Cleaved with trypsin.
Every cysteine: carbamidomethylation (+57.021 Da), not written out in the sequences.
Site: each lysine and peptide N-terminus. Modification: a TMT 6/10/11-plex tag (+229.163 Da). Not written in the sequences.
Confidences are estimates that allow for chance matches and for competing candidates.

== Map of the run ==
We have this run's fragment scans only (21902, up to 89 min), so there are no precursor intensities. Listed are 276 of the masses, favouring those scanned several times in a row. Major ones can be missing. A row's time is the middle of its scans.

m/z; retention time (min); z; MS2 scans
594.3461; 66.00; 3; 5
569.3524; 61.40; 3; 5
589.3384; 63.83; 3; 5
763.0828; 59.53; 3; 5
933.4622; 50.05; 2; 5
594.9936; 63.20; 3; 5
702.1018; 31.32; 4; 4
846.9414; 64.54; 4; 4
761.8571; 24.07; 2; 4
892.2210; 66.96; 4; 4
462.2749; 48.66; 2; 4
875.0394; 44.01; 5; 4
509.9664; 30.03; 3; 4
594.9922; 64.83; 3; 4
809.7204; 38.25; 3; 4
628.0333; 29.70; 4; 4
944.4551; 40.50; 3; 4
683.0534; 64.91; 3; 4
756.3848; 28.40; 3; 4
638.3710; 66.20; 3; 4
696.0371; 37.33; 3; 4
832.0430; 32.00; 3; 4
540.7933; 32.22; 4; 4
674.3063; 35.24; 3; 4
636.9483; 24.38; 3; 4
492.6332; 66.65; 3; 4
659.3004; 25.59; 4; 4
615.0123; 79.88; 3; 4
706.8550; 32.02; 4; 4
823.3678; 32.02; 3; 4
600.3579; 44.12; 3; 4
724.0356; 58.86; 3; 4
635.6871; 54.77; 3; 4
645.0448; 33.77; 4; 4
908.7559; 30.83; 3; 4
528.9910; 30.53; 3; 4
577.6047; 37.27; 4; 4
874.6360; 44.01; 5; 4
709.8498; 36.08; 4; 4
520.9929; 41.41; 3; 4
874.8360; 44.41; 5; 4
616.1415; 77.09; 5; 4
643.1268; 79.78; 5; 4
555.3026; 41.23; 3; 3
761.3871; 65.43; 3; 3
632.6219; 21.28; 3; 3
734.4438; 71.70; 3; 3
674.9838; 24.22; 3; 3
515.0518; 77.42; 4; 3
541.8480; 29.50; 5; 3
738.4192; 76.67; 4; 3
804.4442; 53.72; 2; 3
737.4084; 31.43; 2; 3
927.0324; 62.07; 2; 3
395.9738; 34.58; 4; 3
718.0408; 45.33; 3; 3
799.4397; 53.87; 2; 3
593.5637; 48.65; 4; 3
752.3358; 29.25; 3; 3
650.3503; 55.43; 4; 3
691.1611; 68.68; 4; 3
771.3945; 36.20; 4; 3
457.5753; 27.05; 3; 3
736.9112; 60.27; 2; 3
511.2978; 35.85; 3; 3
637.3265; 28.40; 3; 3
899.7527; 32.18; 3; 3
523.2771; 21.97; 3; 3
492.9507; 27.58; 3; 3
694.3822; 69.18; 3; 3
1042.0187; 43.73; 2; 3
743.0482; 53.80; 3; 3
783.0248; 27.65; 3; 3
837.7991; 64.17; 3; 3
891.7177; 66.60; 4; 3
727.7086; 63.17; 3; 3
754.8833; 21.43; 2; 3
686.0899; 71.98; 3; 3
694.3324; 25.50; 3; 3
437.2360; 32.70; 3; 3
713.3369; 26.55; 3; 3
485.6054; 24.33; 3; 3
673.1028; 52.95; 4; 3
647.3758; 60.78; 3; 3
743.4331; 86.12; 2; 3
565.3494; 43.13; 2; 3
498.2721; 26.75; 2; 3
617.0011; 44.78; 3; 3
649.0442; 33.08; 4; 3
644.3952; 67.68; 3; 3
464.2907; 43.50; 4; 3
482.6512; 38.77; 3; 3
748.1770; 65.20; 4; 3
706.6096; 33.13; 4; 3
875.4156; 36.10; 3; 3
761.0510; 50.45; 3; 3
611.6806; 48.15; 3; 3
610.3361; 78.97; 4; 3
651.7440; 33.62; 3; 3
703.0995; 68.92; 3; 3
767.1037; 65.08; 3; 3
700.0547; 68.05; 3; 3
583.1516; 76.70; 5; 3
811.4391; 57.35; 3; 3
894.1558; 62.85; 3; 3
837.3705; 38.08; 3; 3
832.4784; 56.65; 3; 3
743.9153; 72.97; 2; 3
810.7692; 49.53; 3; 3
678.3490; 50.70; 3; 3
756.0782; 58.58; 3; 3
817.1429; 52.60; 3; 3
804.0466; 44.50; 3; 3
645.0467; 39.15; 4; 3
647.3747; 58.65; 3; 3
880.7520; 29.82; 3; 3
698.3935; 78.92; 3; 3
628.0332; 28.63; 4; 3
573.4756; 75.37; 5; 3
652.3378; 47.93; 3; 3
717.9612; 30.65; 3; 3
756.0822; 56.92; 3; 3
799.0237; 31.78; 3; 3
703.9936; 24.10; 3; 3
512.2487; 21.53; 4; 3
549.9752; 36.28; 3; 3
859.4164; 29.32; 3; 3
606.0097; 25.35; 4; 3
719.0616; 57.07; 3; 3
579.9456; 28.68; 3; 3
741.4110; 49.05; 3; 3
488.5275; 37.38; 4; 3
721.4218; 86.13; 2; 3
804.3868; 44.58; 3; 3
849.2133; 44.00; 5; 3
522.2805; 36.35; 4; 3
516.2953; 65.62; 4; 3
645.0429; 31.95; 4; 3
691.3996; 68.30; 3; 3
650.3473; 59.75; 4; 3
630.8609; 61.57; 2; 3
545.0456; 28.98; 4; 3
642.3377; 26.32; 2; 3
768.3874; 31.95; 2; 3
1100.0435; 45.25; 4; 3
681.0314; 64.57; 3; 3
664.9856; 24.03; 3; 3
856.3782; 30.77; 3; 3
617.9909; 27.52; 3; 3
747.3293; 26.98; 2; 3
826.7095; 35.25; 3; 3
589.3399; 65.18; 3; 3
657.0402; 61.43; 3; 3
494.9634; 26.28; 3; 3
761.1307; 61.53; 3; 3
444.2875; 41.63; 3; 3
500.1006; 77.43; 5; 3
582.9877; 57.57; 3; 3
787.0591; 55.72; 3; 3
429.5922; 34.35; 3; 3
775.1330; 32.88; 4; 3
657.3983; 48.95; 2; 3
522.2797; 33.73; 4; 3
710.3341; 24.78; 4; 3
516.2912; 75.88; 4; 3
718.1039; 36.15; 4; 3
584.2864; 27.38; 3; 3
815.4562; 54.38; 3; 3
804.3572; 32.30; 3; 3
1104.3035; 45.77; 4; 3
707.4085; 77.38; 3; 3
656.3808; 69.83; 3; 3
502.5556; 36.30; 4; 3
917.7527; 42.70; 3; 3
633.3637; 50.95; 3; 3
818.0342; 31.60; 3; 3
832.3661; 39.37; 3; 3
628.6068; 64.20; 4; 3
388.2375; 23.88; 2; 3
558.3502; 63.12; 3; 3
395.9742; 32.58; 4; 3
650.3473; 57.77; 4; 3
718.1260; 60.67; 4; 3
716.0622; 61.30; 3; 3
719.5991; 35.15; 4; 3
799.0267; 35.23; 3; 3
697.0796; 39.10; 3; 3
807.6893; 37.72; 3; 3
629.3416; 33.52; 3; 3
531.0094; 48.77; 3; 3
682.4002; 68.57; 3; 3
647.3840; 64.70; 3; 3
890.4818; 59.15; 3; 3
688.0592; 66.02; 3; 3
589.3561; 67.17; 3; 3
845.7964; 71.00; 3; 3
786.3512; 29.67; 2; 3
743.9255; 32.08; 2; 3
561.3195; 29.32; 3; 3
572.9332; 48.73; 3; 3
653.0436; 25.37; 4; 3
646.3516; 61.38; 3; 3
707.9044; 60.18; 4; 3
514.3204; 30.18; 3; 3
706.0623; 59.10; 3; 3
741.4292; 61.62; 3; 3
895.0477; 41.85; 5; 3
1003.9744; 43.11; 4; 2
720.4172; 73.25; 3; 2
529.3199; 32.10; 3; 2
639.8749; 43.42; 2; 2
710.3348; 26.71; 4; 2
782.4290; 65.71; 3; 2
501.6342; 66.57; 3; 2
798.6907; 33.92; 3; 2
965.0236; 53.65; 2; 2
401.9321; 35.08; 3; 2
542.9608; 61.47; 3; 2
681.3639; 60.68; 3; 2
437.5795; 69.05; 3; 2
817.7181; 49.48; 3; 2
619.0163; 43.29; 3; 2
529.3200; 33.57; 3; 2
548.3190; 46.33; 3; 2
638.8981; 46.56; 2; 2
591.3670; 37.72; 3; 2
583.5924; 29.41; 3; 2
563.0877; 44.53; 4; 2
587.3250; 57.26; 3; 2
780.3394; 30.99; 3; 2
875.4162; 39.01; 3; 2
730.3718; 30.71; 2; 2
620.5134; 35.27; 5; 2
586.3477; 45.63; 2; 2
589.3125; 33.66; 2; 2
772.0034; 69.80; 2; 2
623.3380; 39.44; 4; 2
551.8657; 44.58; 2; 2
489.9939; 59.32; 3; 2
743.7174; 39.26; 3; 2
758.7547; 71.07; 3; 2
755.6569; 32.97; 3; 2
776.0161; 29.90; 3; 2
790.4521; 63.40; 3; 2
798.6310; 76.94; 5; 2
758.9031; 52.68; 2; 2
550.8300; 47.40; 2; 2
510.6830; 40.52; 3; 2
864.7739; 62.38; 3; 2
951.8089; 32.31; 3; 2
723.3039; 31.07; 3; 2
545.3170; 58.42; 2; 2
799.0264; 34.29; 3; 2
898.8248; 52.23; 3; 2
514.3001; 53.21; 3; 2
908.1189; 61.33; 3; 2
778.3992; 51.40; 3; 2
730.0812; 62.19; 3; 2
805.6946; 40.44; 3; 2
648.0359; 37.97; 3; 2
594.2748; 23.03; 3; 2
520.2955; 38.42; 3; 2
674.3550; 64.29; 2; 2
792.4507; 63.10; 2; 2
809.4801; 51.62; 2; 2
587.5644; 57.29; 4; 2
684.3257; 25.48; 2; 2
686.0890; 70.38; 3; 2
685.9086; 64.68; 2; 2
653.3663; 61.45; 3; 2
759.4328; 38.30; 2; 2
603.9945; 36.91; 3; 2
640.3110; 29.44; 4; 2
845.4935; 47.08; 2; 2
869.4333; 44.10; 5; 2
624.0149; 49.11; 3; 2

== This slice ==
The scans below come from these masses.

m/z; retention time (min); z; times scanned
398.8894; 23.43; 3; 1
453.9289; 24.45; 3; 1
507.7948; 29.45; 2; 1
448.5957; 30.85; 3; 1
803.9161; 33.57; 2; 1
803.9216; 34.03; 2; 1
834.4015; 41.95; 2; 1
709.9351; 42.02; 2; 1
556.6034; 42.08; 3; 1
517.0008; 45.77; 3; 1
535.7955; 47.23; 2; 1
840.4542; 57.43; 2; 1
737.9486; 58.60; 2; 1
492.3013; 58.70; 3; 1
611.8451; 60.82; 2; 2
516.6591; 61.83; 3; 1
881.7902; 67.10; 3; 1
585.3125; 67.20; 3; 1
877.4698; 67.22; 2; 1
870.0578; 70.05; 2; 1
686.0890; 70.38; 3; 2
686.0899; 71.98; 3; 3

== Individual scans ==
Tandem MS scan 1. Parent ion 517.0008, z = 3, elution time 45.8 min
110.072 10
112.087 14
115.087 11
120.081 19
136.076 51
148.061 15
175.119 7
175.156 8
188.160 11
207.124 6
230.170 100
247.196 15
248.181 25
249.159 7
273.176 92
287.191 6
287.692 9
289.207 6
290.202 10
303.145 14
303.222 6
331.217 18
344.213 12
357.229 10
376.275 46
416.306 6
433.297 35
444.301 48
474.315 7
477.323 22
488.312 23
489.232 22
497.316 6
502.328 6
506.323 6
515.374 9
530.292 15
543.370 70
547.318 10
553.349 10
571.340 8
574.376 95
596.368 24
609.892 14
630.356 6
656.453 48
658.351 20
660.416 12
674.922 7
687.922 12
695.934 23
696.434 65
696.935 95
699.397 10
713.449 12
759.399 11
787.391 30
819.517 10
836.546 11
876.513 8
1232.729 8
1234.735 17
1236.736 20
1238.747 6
Peak identities: 376.275 = y1, 477.323 = y2, 574.376 = y3, 287.692 = y3(2+), 553.349 = y7(2+), 609.892 = y8(2+), 331.217 = b1, 444.301 = b2, 543.370 = b3, 656.453 = b4, 819.517 = b5, 488.312 = b6(2+), 713.449 = y4-17, 357.229 = y4-17(2+), 876.513 = y5-17, 303.222 = a1, 416.306 = a2, 515.374 = a3, 112.087 = imm. R-17, 136.076 = imm. Y, 230.170 = cleaved tag
Sequence: TLVLYRPTK, 99%

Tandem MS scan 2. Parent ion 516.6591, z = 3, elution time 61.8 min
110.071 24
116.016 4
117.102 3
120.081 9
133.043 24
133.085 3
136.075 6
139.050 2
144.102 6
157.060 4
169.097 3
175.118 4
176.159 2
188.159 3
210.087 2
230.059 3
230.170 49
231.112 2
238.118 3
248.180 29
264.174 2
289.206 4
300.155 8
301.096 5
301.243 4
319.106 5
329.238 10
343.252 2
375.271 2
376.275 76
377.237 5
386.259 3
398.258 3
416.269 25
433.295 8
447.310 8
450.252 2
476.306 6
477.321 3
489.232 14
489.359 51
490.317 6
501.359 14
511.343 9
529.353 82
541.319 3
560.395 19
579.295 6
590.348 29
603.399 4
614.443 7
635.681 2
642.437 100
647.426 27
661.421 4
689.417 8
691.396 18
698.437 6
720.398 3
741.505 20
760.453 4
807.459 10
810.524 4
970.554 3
Peak identities: 376.275 = y1, 489.359 = y2, 560.395 = y3, 647.426 = y4, 807.459 = y5, 329.238 = b1, 416.269 = b2, 529.353 = b3, 642.437 = b4, 741.505 = b5, 398.258 = b2-18, 511.343 = b3-18, 970.554 = b7-18, 301.243 = a1, 501.359 = a3, 614.443 = a4, 301.096 = int. CSA-18, 319.106 = int. CSA, 133.043 = imm. C(cam), 230.170 = cleaved tag
Sequence: VSLIVCSALK, 99%

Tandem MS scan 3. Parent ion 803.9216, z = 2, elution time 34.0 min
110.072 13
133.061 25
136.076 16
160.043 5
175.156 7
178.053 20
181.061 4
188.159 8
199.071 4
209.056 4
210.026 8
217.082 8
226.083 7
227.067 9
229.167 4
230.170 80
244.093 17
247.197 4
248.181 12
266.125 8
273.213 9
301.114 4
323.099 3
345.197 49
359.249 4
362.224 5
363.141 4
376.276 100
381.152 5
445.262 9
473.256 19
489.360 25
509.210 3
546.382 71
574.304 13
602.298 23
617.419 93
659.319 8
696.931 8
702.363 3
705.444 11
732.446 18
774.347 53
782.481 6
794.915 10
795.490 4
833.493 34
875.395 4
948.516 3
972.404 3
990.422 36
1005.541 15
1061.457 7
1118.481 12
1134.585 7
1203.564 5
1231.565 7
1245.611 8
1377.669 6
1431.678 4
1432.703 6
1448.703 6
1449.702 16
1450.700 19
Peak identities: 376.276 = y1, 489.360 = y2, 546.382 = y3, 617.419 = y4, 732.446 = y5, 833.493 = y6, 948.516 = y7, 1005.541 = y8, 1134.585 = y9, 345.197 = b1, 473.256 = b2, 602.298 = b3, 659.319 = b4, 774.347 = b5, 875.395 = b6, 990.422 = b7, 1061.457 = b8, 1118.481 = b9, 1231.565 = b10, 359.249 = y1-17, 1245.611 = y10-17, 972.404 = b7-18, 445.262 = a2, 574.304 = a3, 1203.564 = a10, 794.915 = precursor-18(2+), 199.071 = int. DT-18, 217.082 = int. DT, 244.093 = int. DAG, 230.170 = cleaved tag
Sequence: DQEGDTDAGLK, 99%

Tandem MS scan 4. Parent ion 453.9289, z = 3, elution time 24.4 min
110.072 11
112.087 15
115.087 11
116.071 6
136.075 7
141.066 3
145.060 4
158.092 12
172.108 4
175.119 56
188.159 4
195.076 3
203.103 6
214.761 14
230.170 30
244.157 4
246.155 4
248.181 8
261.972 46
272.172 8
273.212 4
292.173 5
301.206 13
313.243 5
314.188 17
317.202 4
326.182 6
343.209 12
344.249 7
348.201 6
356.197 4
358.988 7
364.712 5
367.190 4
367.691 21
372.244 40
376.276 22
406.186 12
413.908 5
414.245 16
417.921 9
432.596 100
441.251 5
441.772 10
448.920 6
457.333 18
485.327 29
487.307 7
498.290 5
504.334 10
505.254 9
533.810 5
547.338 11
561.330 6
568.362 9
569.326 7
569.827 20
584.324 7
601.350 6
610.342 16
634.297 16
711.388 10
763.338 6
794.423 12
Peak identities: 175.119 = y1, 246.155 = y2, 343.209 = y3, 172.108 = y3(2+), 414.245 = y4, 314.188 = y6(2+), 364.712 = y7(2+), 301.206 = b1, 372.244 = b2, 485.327 = b3, 158.092 = y1-17, 326.182 = y3-17, 610.342 = y6-17, 711.388 = y7-17, 356.197 = y7-17(2+), 568.362 = b4-64, 584.324 = b10-18(2+), 273.212 = a1, 344.249 = a2, 457.333 = a3, 432.596 = precursor-64(3+), 112.087 = imm. R-17, 230.170 = cleaved tag
Sequence: AAIM(ox)TGRAPAR, 99%

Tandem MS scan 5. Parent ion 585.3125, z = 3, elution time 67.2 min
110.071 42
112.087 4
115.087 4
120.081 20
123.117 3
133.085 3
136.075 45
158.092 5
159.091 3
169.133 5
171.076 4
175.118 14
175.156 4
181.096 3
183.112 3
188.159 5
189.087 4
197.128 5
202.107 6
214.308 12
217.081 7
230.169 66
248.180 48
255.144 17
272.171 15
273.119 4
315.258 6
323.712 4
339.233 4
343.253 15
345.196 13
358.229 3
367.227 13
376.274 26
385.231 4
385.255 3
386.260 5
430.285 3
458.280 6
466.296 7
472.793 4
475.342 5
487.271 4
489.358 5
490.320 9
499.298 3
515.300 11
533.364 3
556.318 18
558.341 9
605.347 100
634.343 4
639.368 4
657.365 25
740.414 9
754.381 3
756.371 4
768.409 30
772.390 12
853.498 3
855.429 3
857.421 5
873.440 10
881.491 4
Peak identities: 175.118 = y1, 272.171 = y2, 385.255 = y3, 499.298 = y4, 556.318 = y5, 657.365 = y6, 772.390 = y7, 873.440 = y8, 343.253 = b1, 490.320 = b2, 605.347 = b3, 768.409 = b4, 881.491 = b5, 158.092 = y1-17, 255.144 = y2-17, 754.381 = y7-18, 855.429 = y8-18, 315.258 = a1, 740.414 = a4, 853.498 = a5, 189.087 = int. TD-28, 217.081 = int. TD, 273.119 = int. TGN, 112.087 = imm. R-17, 120.081 = imm. F, 136.075 = imm. Y, 230.169 = cleaved tag
Sequence: LFDYLTDTGNLPR, 90%

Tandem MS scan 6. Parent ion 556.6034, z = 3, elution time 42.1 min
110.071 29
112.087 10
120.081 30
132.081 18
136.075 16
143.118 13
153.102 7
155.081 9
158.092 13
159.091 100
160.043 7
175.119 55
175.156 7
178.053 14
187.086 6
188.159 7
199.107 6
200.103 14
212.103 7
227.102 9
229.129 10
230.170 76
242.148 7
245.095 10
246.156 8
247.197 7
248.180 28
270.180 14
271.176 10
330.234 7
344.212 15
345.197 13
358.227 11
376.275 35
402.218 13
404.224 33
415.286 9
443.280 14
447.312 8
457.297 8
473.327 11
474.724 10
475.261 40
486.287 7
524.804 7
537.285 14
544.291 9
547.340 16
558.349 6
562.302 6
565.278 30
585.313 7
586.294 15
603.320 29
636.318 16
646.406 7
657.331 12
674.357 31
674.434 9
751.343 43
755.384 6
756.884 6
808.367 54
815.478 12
Peak identities: 175.119 = y1, 246.156 = y2, 404.224 = y4, 475.261 = y5, 603.320 = y6, 674.357 = y7, 345.197 = b1, 402.218 = b2, 565.278 = b3, 636.318 = b4, 751.343 = b5, 808.367 = b6, 158.092 = y1-17, 229.129 = y2-17, 585.313 = y6-18, 586.294 = y6-17, 657.331 = y7-17, 537.285 = a3, 200.103 = int. AQ, 112.087 = imm. R-17, 136.075 = imm. Y, 159.091 = imm. W, 230.170 = cleaved tag
Sequence: DGYADGWAQAGTAR, 99%

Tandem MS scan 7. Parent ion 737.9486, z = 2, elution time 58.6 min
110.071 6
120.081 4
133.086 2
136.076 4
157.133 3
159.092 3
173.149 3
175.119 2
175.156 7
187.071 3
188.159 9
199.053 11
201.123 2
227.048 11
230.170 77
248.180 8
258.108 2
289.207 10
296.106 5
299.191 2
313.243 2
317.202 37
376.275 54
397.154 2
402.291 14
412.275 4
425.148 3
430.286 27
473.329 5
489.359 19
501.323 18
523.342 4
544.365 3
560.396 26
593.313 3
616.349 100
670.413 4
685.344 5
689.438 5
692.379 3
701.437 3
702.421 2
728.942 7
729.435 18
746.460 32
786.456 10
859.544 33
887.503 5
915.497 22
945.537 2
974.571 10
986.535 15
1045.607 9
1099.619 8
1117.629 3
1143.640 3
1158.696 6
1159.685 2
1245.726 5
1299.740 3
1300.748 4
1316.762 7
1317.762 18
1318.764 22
Peak identities: 376.275 = y1, 489.359 = y2, 560.396 = y3, 689.438 = y4, 746.460 = y5, 859.544 = y6, 974.571 = y7, 1045.607 = y8, 1158.696 = y9, 317.202 = b1, 430.286 = b2, 501.323 = b3, 616.349 = b4, 729.435 = b5, 786.456 = b6, 915.497 = b7, 986.535 = b8, 1099.619 = b9, 412.275 = b2-18, 289.207 = a1, 402.291 = a2, 473.329 = a3, 701.437 = a5, 887.503 = a7, 728.942 = precursor-18(2+), 187.071 = int. AD, 258.108 = int. GEA, 230.170 = cleaved tag
Sequence: SLADIGEALK, 99%

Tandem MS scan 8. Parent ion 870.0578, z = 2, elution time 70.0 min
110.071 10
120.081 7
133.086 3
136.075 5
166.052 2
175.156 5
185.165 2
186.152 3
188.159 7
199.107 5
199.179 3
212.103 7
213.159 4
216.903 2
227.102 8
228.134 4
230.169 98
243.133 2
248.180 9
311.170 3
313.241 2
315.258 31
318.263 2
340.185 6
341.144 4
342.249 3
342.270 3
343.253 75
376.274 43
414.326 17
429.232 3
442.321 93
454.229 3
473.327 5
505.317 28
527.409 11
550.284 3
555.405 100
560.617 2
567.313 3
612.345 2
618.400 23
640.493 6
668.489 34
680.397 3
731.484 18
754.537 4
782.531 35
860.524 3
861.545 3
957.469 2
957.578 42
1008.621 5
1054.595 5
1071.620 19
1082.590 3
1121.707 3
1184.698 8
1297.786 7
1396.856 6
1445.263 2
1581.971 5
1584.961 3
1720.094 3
Peak identities: 376.274 = y1, 505.317 = y2, 618.400 = y3, 731.484 = y4, 860.524 = y5, 957.578 = y6, 1071.620 = y7, 1184.698 = y8, 1297.786 = y9, 1396.856 = y10, 343.253 = b1, 442.321 = b2, 555.405 = b3, 668.489 = b4, 782.531 = b5, 1008.621 = b7, 1121.707 = b8, 1054.595 = y7-17, 315.258 = a1, 414.326 = a2, 527.409 = a3, 640.493 = a4, 754.537 = a5, 861.545 = precursor-17(2+), 185.165 = int. VL-28, 199.107 = int. PE-28, 212.103 = int. NP, 213.159 = int. VL, 227.102 = int. PE, 228.134 = int. IN, 243.133 = int. EL, 340.185 = int. PEL, 341.144 = int. NPE, 454.229 = int. INPE, 230.169 = cleaved tag
Sequence: LVLINPELLEK, 99%

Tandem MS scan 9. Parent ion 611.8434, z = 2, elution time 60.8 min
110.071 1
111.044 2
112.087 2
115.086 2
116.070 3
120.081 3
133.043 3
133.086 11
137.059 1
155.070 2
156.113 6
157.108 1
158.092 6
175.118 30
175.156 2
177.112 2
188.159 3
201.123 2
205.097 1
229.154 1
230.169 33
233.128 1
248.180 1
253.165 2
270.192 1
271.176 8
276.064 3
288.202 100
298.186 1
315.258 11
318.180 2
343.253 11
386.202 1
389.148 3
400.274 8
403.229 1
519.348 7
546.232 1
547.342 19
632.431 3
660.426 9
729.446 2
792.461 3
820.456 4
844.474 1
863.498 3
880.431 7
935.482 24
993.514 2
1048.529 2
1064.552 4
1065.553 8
Peak identities: 175.118 = y1, 288.202 = y2, 403.229 = y3, 880.431 = y7, 343.253 = b1, 400.274 = b2, 547.342 = b3, 660.426 = b4, 820.456 = b5, 935.482 = b6, 157.108 = y1-18, 158.092 = y1-17, 270.192 = y2-18, 271.176 = y2-17, 386.202 = y3-17, 546.232 = y4-17, 315.258 = a1, 519.348 = a3, 632.431 = a4, 792.461 = a5, 205.097 = int. GF, 276.064 = int. CD, 318.180 = int. GFL, 389.148 = int. LCD, 112.087 = imm. R-17, 120.081 = imm. F, 133.043 = imm. C(cam), 230.169 = cleaved tag
Sequence: IGFLCDIR, 99%

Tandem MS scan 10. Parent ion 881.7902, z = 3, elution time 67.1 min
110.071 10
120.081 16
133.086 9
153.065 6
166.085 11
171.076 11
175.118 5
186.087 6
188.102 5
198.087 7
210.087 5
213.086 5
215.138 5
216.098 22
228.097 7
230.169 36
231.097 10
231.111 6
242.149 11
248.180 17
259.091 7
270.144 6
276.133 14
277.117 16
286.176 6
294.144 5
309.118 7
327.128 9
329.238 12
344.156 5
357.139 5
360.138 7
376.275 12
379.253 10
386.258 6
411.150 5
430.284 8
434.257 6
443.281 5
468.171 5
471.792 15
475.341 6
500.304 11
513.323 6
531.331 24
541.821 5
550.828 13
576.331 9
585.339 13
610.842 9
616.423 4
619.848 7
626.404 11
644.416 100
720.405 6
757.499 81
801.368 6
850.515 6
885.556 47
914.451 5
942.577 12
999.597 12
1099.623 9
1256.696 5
Peak identities: 166.085 = y1, 294.144 = y2, 329.238 = b1, 430.284 = b2, 531.331 = b3, 644.416 = b4, 757.499 = b5, 885.556 = b6, 942.577 = b7, 999.597 = b8, 276.133 = y2-18, 277.117 = y2-17, 513.323 = b3-18, 626.404 = b4-18, 1256.696 = b11-18, 616.423 = a4, 186.087 = int. QG, 188.102 = int. SQ-28, 198.087 = int. SQ-18, 213.086 = int. TE-18, 215.138 = int. TI, 216.098 = int. SQ, 231.097 = int. TE, 242.149 = int. IQ, 259.091 = int. EE, 286.176 = int. TAL, 344.156 = int. QGGT, 360.138 = int. TEE, 120.081 = imm. F, 230.169 = cleaved tag
Sequence: VTTIIQGGTSSVTALTGSTEESQF, 90%

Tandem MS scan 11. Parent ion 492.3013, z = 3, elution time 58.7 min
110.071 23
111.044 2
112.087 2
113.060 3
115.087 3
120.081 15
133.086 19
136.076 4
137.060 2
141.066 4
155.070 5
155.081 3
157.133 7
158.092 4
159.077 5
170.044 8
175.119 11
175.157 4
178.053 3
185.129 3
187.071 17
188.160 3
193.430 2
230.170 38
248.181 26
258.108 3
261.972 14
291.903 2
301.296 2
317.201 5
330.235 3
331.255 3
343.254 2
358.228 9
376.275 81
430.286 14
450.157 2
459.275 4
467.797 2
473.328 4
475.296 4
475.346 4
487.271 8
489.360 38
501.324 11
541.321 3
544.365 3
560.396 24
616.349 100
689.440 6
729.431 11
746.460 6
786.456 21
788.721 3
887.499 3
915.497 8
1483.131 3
Same neutral mass as scan 7, at another charge and at about the same time. The peaks in common include that scan's b5, b6, b7, y1, y2, y3, y4 and y5.
Peak identities: 376.275 = y1, 489.360 = y2, 560.396 = y3, 689.440 = y4, 746.460 = y5, 317.201 = b1, 430.286 = b2, 501.324 = b3, 616.349 = b4, 729.431 = b5, 786.456 = b6, 915.497 = b7, 473.328 = a3, 887.499 = a7, 157.133 = int. LA-28, 159.077 = int. AD-28, 185.129 = int. LA, 187.071 = int. AD, 258.108 = int. GEA, 230.170 = cleaved tag
Sequence: SLADIGEALK, 99%

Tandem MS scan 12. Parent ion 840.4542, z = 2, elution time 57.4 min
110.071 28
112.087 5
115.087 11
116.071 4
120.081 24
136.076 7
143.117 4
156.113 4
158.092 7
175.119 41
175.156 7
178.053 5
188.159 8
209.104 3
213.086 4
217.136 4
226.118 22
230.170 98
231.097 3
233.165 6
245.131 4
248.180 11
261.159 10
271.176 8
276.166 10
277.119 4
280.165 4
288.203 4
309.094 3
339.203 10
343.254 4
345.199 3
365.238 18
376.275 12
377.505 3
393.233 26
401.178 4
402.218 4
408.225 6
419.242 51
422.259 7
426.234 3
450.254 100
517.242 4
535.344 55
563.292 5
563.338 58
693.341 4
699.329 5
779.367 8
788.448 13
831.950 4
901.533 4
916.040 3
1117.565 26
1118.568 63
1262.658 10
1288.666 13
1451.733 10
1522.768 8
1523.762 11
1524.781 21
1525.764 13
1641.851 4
Peak identities: 175.119 = y1, 288.203 = y2, 419.242 = y3, 779.367 = y7, 1117.565 = y10, 393.233 = b1, 450.254 = b2, 563.338 = b3, 788.448 = b5, 901.533 = b6, 158.092 = y1-17, 271.176 = y2-17, 402.218 = y3-17, 517.242 = y4-17, 365.238 = a1, 422.259 = a2, 535.344 = a3, 217.136 = int. ML-28, 226.118 = int. PQ, 245.131 = int. ML, 339.203 = int. IPQ, 426.234 = int. PQIS, 112.087 = imm. R-17, 136.076 = imm. Y, 230.170 = cleaved tag
Sequence: YGIPQISTGDMLR, 99%

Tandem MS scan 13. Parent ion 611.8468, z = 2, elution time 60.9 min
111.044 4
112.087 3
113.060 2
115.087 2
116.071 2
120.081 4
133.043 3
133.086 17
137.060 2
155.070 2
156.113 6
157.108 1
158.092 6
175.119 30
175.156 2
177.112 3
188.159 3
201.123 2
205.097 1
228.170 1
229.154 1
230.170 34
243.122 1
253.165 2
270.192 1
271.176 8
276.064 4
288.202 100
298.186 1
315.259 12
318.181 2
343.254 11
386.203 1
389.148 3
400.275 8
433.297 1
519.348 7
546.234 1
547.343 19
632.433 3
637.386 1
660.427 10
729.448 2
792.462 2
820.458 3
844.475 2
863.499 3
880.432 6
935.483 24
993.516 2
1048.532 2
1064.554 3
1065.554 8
The same precursor as scan 9 and at about the same time. Recurring here: that scan's b2, b3, b4, b5, b6, y1, y2 and y7.
Peak identities: 175.119 = y1, 288.202 = y2, 880.432 = y7, 343.254 = b1, 400.275 = b2, 547.343 = b3, 660.427 = b4, 820.458 = b5, 935.483 = b6, 157.108 = y1-18, 158.092 = y1-17, 270.192 = y2-18, 271.176 = y2-17, 386.203 = y3-17, 546.234 = y4-17, 315.259 = a1, 519.348 = a3, 632.433 = a4, 792.462 = a5, 205.097 = int. GF, 276.064 = int. CD, 318.181 = int. GFL, 389.148 = int. LCD, 112.087 = imm. R-17, 120.081 = imm. F, 133.043 = imm. C(cam), 230.170 = cleaved tag
Sequence: IGFLCDIR, 99%

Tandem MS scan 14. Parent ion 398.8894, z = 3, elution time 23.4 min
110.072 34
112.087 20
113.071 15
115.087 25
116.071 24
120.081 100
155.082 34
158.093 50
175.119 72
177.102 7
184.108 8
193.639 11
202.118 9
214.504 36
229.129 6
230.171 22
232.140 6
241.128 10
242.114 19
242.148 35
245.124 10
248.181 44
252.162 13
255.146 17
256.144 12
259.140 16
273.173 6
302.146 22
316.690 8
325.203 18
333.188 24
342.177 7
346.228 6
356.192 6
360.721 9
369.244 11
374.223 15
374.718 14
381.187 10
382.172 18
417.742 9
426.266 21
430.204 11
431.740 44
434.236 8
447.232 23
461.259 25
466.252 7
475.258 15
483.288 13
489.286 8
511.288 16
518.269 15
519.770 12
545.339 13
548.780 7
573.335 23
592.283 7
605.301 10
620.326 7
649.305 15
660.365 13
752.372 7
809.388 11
Peak identities: 175.119 = y1, 333.188 = y3, 447.232 = y4, 518.269 = y5, 605.301 = y6, 752.372 = y7, 809.388 = y8, 193.639 = b1(2+), 374.718 = b5(2+), 431.740 = b6(2+), 475.258 = b7(2+), 158.093 = y1-17, 229.129 = y2-17, 430.204 = y4-17, 426.266 = b2-17, 573.335 = b3-17, 660.365 = b4-17, 466.252 = b7-18(2+), 112.087 = imm. R-17, 120.081 = imm. F, 230.171 = cleaved tag
Sequence: RGFSANSAR, 99%

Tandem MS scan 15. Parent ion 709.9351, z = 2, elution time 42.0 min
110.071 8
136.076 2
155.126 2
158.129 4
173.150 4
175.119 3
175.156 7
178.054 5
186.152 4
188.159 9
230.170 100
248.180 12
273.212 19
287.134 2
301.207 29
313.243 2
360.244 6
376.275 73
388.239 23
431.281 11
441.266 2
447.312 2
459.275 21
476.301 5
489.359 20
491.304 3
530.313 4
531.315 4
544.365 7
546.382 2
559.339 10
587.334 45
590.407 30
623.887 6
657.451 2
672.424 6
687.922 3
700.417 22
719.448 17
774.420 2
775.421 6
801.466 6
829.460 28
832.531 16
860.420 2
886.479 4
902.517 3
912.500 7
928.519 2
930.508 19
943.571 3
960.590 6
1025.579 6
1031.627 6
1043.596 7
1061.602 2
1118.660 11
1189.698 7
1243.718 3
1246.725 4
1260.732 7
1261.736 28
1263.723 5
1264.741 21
Peak identities: 376.275 = y1, 489.359 = y2, 590.407 = y3, 719.448 = y4, 832.531 = y5, 960.590 = y6, 1031.627 = y7, 1118.660 = y8, 301.207 = b1, 388.239 = b2, 459.275 = b3, 587.334 = b4, 700.417 = b5, 829.460 = b6, 930.508 = b7, 1043.596 = b8, 943.571 = y6-17, 441.266 = b3-18, 912.500 = b7-18, 1025.579 = b8-18, 273.212 = a1, 360.244 = a2, 431.281 = a3, 559.339 = a4, 672.424 = a5, 801.466 = a6, 902.517 = a7, 287.134 = int. SAQ, 230.170 = cleaved tag
Sequence: ASAQLETIK, 99%

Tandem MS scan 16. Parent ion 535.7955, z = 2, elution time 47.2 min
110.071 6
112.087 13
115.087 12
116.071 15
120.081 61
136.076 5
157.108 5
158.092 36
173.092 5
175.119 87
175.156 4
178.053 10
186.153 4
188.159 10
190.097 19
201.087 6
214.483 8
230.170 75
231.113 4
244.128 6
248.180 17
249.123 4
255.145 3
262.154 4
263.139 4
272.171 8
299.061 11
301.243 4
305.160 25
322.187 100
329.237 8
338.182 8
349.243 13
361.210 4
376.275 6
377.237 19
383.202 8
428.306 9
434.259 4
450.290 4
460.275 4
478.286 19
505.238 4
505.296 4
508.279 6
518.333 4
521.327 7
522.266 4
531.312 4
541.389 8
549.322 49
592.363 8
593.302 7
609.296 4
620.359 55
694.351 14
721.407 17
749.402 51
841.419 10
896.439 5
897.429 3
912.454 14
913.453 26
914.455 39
Peak identities: 175.119 = y1, 322.187 = y2, 522.266 = y4, 593.302 = y5, 694.351 = y6, 377.237 = b1, 478.286 = b2, 549.322 = b3, 620.359 = b4, 749.402 = b5, 157.108 = y1-18, 158.092 = y1-17, 305.160 = y2-17, 505.238 = y4-17, 460.275 = b2-18, 531.312 = b3-18, 349.243 = a1, 450.290 = a2, 521.327 = a3, 592.363 = a4, 721.407 = a5, 173.092 = int. TA, 201.087 = int. AE, 244.128 = int. TAA, 112.087 = imm. R-17, 120.081 = imm. F, 230.170 = cleaved tag
Sequence: FTAAEFR, 99%

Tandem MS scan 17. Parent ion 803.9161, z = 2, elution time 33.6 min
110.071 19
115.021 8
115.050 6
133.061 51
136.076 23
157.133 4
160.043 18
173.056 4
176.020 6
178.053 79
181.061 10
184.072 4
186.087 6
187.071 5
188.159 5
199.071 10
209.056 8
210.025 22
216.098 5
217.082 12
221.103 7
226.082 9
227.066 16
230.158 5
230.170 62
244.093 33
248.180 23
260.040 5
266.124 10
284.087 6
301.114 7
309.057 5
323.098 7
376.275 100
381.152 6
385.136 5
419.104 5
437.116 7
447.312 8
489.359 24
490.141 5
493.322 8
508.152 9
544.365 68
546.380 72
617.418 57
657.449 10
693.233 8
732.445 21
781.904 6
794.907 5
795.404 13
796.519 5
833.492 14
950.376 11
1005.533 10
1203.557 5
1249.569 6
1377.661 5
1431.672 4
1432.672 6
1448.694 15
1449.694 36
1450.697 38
The same precursor as scan 3 and at about the same time. Recurring here: that scan's y1, y2, y3, y4, y5, y6 and y8.
Peak identities: 376.275 = y1, 489.359 = y2, 546.380 = y3, 617.418 = y4, 732.445 = y5, 833.492 = y6, 1005.533 = y8, 794.907 = precursor-18(2+), 795.404 = precursor-17(2+), 244.093 = int. DAG, 230.170 = cleaved tag
Sequence: DQEGDTDAGLK, 99%

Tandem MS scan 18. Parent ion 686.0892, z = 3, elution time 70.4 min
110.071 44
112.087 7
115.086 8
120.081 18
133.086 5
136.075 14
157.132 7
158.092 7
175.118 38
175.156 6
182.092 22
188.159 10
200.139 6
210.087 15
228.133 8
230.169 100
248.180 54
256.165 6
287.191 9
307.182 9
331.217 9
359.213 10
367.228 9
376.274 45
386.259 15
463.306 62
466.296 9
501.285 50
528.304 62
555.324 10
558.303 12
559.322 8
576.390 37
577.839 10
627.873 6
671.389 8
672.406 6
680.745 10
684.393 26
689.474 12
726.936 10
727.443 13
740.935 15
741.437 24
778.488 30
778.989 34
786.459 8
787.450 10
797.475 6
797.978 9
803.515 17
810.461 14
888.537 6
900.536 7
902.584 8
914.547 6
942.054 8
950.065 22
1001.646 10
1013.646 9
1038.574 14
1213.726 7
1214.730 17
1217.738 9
Peak identities: 376.274 = y1, 463.306 = y2, 576.390 = y3, 689.474 = y4, 803.515 = y5, 902.584 = y6, 1001.646 = y7, 778.488 = y12(2+), 287.191 = b1, 386.259 = b2, 501.285 = b3, 558.303 = b4, 671.389 = b5, 528.304 = b8(2+), 577.839 = b9(2+), 684.393 = b11(2+), 740.935 = b12(2+), 797.475 = b13(2+), 810.461 = b6-17, 1038.574 = b8-17, 200.139 = int. NL-28, 228.133 = int. NL, 112.087 = imm. R-17, 230.169 = cleaved tag, 741.437 = b12(2+) isotope, 778.989 = y12(2+) isotope, 797.978 = b13(2+) isotope
Sequence: GVDGLRLDVVNLISK, 99%

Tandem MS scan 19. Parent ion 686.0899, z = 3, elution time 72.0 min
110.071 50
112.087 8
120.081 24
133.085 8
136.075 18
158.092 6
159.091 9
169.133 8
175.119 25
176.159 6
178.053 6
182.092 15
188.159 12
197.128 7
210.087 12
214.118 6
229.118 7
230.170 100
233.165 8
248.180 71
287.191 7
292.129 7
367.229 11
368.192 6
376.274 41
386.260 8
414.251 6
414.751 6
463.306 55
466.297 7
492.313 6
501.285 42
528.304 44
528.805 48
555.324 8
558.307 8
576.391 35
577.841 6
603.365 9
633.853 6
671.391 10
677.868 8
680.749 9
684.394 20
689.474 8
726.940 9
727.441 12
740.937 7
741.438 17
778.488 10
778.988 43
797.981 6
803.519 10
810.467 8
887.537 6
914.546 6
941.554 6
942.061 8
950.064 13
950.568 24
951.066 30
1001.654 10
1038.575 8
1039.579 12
Same precursor as scan 18, but 2 min later. Shared peaks include that scan's b12(2+), y1, y2, y3, y4, y5, y7 and y12(2+).
Peak identities: 376.274 = y1, 463.306 = y2, 576.391 = y3, 689.474 = y4, 803.519 = y5, 1001.654 = y7, 778.488 = y12(2+), 287.191 = b1, 386.260 = b2, 501.285 = b3, 558.307 = b4, 671.391 = b5, 414.251 = b6(2+), 528.304 = b8(2+), 577.841 = b9(2+), 684.394 = b11(2+), 740.937 = b12(2+), 810.467 = b6-17, 1038.575 = b8-17, 112.087 = imm. R-17, 230.170 = cleaved tag, 528.805 = b8(2+) isotope
Sequence: GVDGLRLDVVNLISK, 99%

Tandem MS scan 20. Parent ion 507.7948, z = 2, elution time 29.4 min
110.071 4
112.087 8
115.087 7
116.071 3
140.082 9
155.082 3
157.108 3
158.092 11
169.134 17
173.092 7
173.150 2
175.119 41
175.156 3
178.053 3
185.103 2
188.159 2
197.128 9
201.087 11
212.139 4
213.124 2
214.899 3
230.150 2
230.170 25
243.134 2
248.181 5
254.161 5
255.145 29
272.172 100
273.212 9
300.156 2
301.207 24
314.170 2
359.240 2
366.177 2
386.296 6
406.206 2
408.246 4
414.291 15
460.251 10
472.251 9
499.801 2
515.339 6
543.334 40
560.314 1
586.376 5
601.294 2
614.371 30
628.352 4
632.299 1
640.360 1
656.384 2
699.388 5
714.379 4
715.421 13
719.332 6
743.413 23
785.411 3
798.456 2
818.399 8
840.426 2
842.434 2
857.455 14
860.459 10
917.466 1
Peak identities: 175.119 = y1, 272.172 = y2, 472.251 = y4, 601.294 = y5, 714.379 = y6, 301.207 = b1, 414.291 = b2, 543.334 = b3, 614.371 = b4, 743.413 = b5, 157.108 = y1-18, 158.092 = y1-17, 254.161 = y2-18, 255.145 = y2-17, 273.212 = a1, 386.296 = a2, 515.339 = a3, 586.376 = a4, 715.421 = a5, 173.092 = int. EA-28, 201.087 = int. EA, 243.134 = int. IE, 314.170 = int. IEA, 112.087 = imm. R-17, 230.170 = cleaved tag
Sequence: AIEAEPR, 85%; else something unlisted, 15%

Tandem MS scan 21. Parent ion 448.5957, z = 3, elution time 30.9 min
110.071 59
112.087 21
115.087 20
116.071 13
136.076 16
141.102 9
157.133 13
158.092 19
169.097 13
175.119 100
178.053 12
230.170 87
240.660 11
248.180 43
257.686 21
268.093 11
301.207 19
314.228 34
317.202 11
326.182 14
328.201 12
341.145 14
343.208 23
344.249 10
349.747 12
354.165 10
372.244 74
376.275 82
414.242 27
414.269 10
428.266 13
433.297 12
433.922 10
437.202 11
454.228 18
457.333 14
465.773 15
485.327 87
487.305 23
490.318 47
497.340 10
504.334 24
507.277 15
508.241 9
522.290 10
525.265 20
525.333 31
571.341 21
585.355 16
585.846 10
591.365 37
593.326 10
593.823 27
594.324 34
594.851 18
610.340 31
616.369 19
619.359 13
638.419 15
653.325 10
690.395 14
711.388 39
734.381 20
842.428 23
Relative to scan 4, this peptide measures about 16.00 Da lighter. Recurring here: that scan's b1, b2, b3, y1, y3 and y4.
Peak identities: 175.119 = y1, 343.208 = y3, 414.242 = y4, 522.290 = y10(2+), 301.207 = b1, 372.244 = b2, 485.327 = b3, 616.369 = b4, 465.773 = b7(2+), 158.092 = y1-17, 326.182 = y3-17, 610.340 = y6-17, 711.388 = y7-17, 842.428 = y8-17, 344.249 = a2, 457.333 = a3, 112.087 = imm. R-17, 230.170 = cleaved tag
Sequence: AAIMTGRAPAR, 99%

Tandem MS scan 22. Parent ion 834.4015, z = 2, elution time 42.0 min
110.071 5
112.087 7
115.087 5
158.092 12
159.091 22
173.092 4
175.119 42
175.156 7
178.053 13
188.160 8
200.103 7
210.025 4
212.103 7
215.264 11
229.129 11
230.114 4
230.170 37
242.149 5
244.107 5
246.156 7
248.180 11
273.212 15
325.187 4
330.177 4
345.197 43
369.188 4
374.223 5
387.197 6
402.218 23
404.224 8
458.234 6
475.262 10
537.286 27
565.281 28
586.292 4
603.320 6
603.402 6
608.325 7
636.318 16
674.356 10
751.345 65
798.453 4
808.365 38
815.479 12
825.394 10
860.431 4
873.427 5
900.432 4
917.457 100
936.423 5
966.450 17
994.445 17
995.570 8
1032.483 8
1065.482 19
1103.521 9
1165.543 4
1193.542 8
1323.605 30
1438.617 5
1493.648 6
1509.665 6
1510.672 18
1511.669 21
Same neutral mass as scan 6, in a different charge state and at about the same time. The peaks in common include scan 6's b5, b6, y1, y2, y4, y5, y6 and y7.
Peak identities: 175.119 = y1, 246.156 = y2, 404.224 = y4, 475.262 = y5, 603.320 = y6, 674.356 = y7, 860.431 = y8, 917.457 = y9, 1032.483 = y10, 1103.521 = y11, 1323.605 = y13, 345.197 = b1, 402.218 = b2, 565.281 = b3, 636.318 = b4, 751.345 = b5, 808.365 = b6, 994.445 = b7, 1065.482 = b8, 1193.542 = b9, 158.092 = y1-17, 229.129 = y2-17, 330.177 = y3-17, 387.197 = y4-17, 458.234 = y5-17, 586.292 = y6-17, 900.432 = y9-17, 374.223 = a2, 537.286 = a3, 608.325 = a4, 966.450 = a7, 1165.543 = a9, 825.394 = precursor-18(2+), 173.092 = int. TA, 200.103 = int. AQ, 212.103 = int. AGT-18, 230.114 = int. AGT, 244.107 = int. GW, 112.087 = imm. R-17, 159.091 = imm. W, 230.170 = cleaved tag
Sequence: DGYADGWAQAGTAR, 99%

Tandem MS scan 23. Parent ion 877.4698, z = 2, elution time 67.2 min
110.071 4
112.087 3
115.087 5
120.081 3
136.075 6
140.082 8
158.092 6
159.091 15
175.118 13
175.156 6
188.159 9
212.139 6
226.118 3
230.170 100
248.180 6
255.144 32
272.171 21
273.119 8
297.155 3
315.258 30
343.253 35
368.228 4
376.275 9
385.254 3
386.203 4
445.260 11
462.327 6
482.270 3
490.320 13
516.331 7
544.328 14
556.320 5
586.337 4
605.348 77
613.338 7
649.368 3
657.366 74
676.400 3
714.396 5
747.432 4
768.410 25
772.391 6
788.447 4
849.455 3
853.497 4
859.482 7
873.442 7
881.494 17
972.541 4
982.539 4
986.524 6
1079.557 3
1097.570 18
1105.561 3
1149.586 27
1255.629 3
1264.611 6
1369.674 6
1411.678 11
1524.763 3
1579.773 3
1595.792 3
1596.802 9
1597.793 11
The same neutral mass as scan 5, in a different charge state and at about the same time. The peaks in common include that scan's b5, y1, y2, y3, y5, y6, y7 and y8.
Peak identities: 175.118 = y1, 272.171 = y2, 385.254 = y3, 556.320 = y5, 657.366 = y6, 772.391 = y7, 873.442 = y8, 986.524 = y9, 1149.586 = y10, 1264.611 = y11, 1411.678 = y12, 343.253 = b1, 490.320 = b2, 605.348 = b3, 768.410 = b4, 881.494 = b5, 982.539 = b6, 1097.570 = b7, 1255.629 = b9, 1369.674 = b10, 158.092 = y1-17, 255.144 = y2-17, 368.228 = y3-17, 482.270 = y4-17, 1079.557 = b7-18, 315.258 = a1, 462.327 = a2, 853.497 = a5, 273.119 = int. TGN, 386.203 = int. TGNL, 112.087 = imm. R-17, 120.081 = imm. F, 136.075 = imm. Y, 230.170 = cleaved tag
Sequence: LFDYLTDTGNLPR, 99%
Likely co-fragmented peptide: SQVPFAWAPGWNSPQAWNK/3 at m/z 877.13, with 376.275 = y1, 445.260 = b2, 544.328 = b3, 676.400 = y3, 747.432 = y4, 788.447 = b5, 859.482 = b6, 972.541 = y6

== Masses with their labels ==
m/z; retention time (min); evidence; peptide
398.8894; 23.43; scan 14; RGFSANSAR
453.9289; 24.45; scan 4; AAIM(ox)TGRAPAR
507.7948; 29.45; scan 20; AIEAEPR
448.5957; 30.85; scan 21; AAIMTGRAPAR
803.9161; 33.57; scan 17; DQEGDTDAGLK
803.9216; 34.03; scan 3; DQEGDTDAGLK
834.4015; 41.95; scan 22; DGYADGWAQAGTAR
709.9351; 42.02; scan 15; ASAQLETIK
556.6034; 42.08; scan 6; DGYADGWAQAGTAR
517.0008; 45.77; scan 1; TLVLYRPTK
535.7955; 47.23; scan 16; FTAAEFR
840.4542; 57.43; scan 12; YGIPQISTGDMLR
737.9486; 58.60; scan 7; SLADIGEALK
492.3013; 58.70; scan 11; SLADIGEALK
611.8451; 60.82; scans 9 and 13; IGFLCDIR
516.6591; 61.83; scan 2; VSLIVCSALK
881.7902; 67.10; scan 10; VTTIIQGGTSSVTALTGSTEESQF
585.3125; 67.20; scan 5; LFDYLTDTGNLPR
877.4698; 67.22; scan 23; LFDYLTDTGNLPR
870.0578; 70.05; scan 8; LVLINPELLEK
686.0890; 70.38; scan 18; GVDGLRLDVVNLISK
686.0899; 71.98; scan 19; GVDGLRLDVVNLISK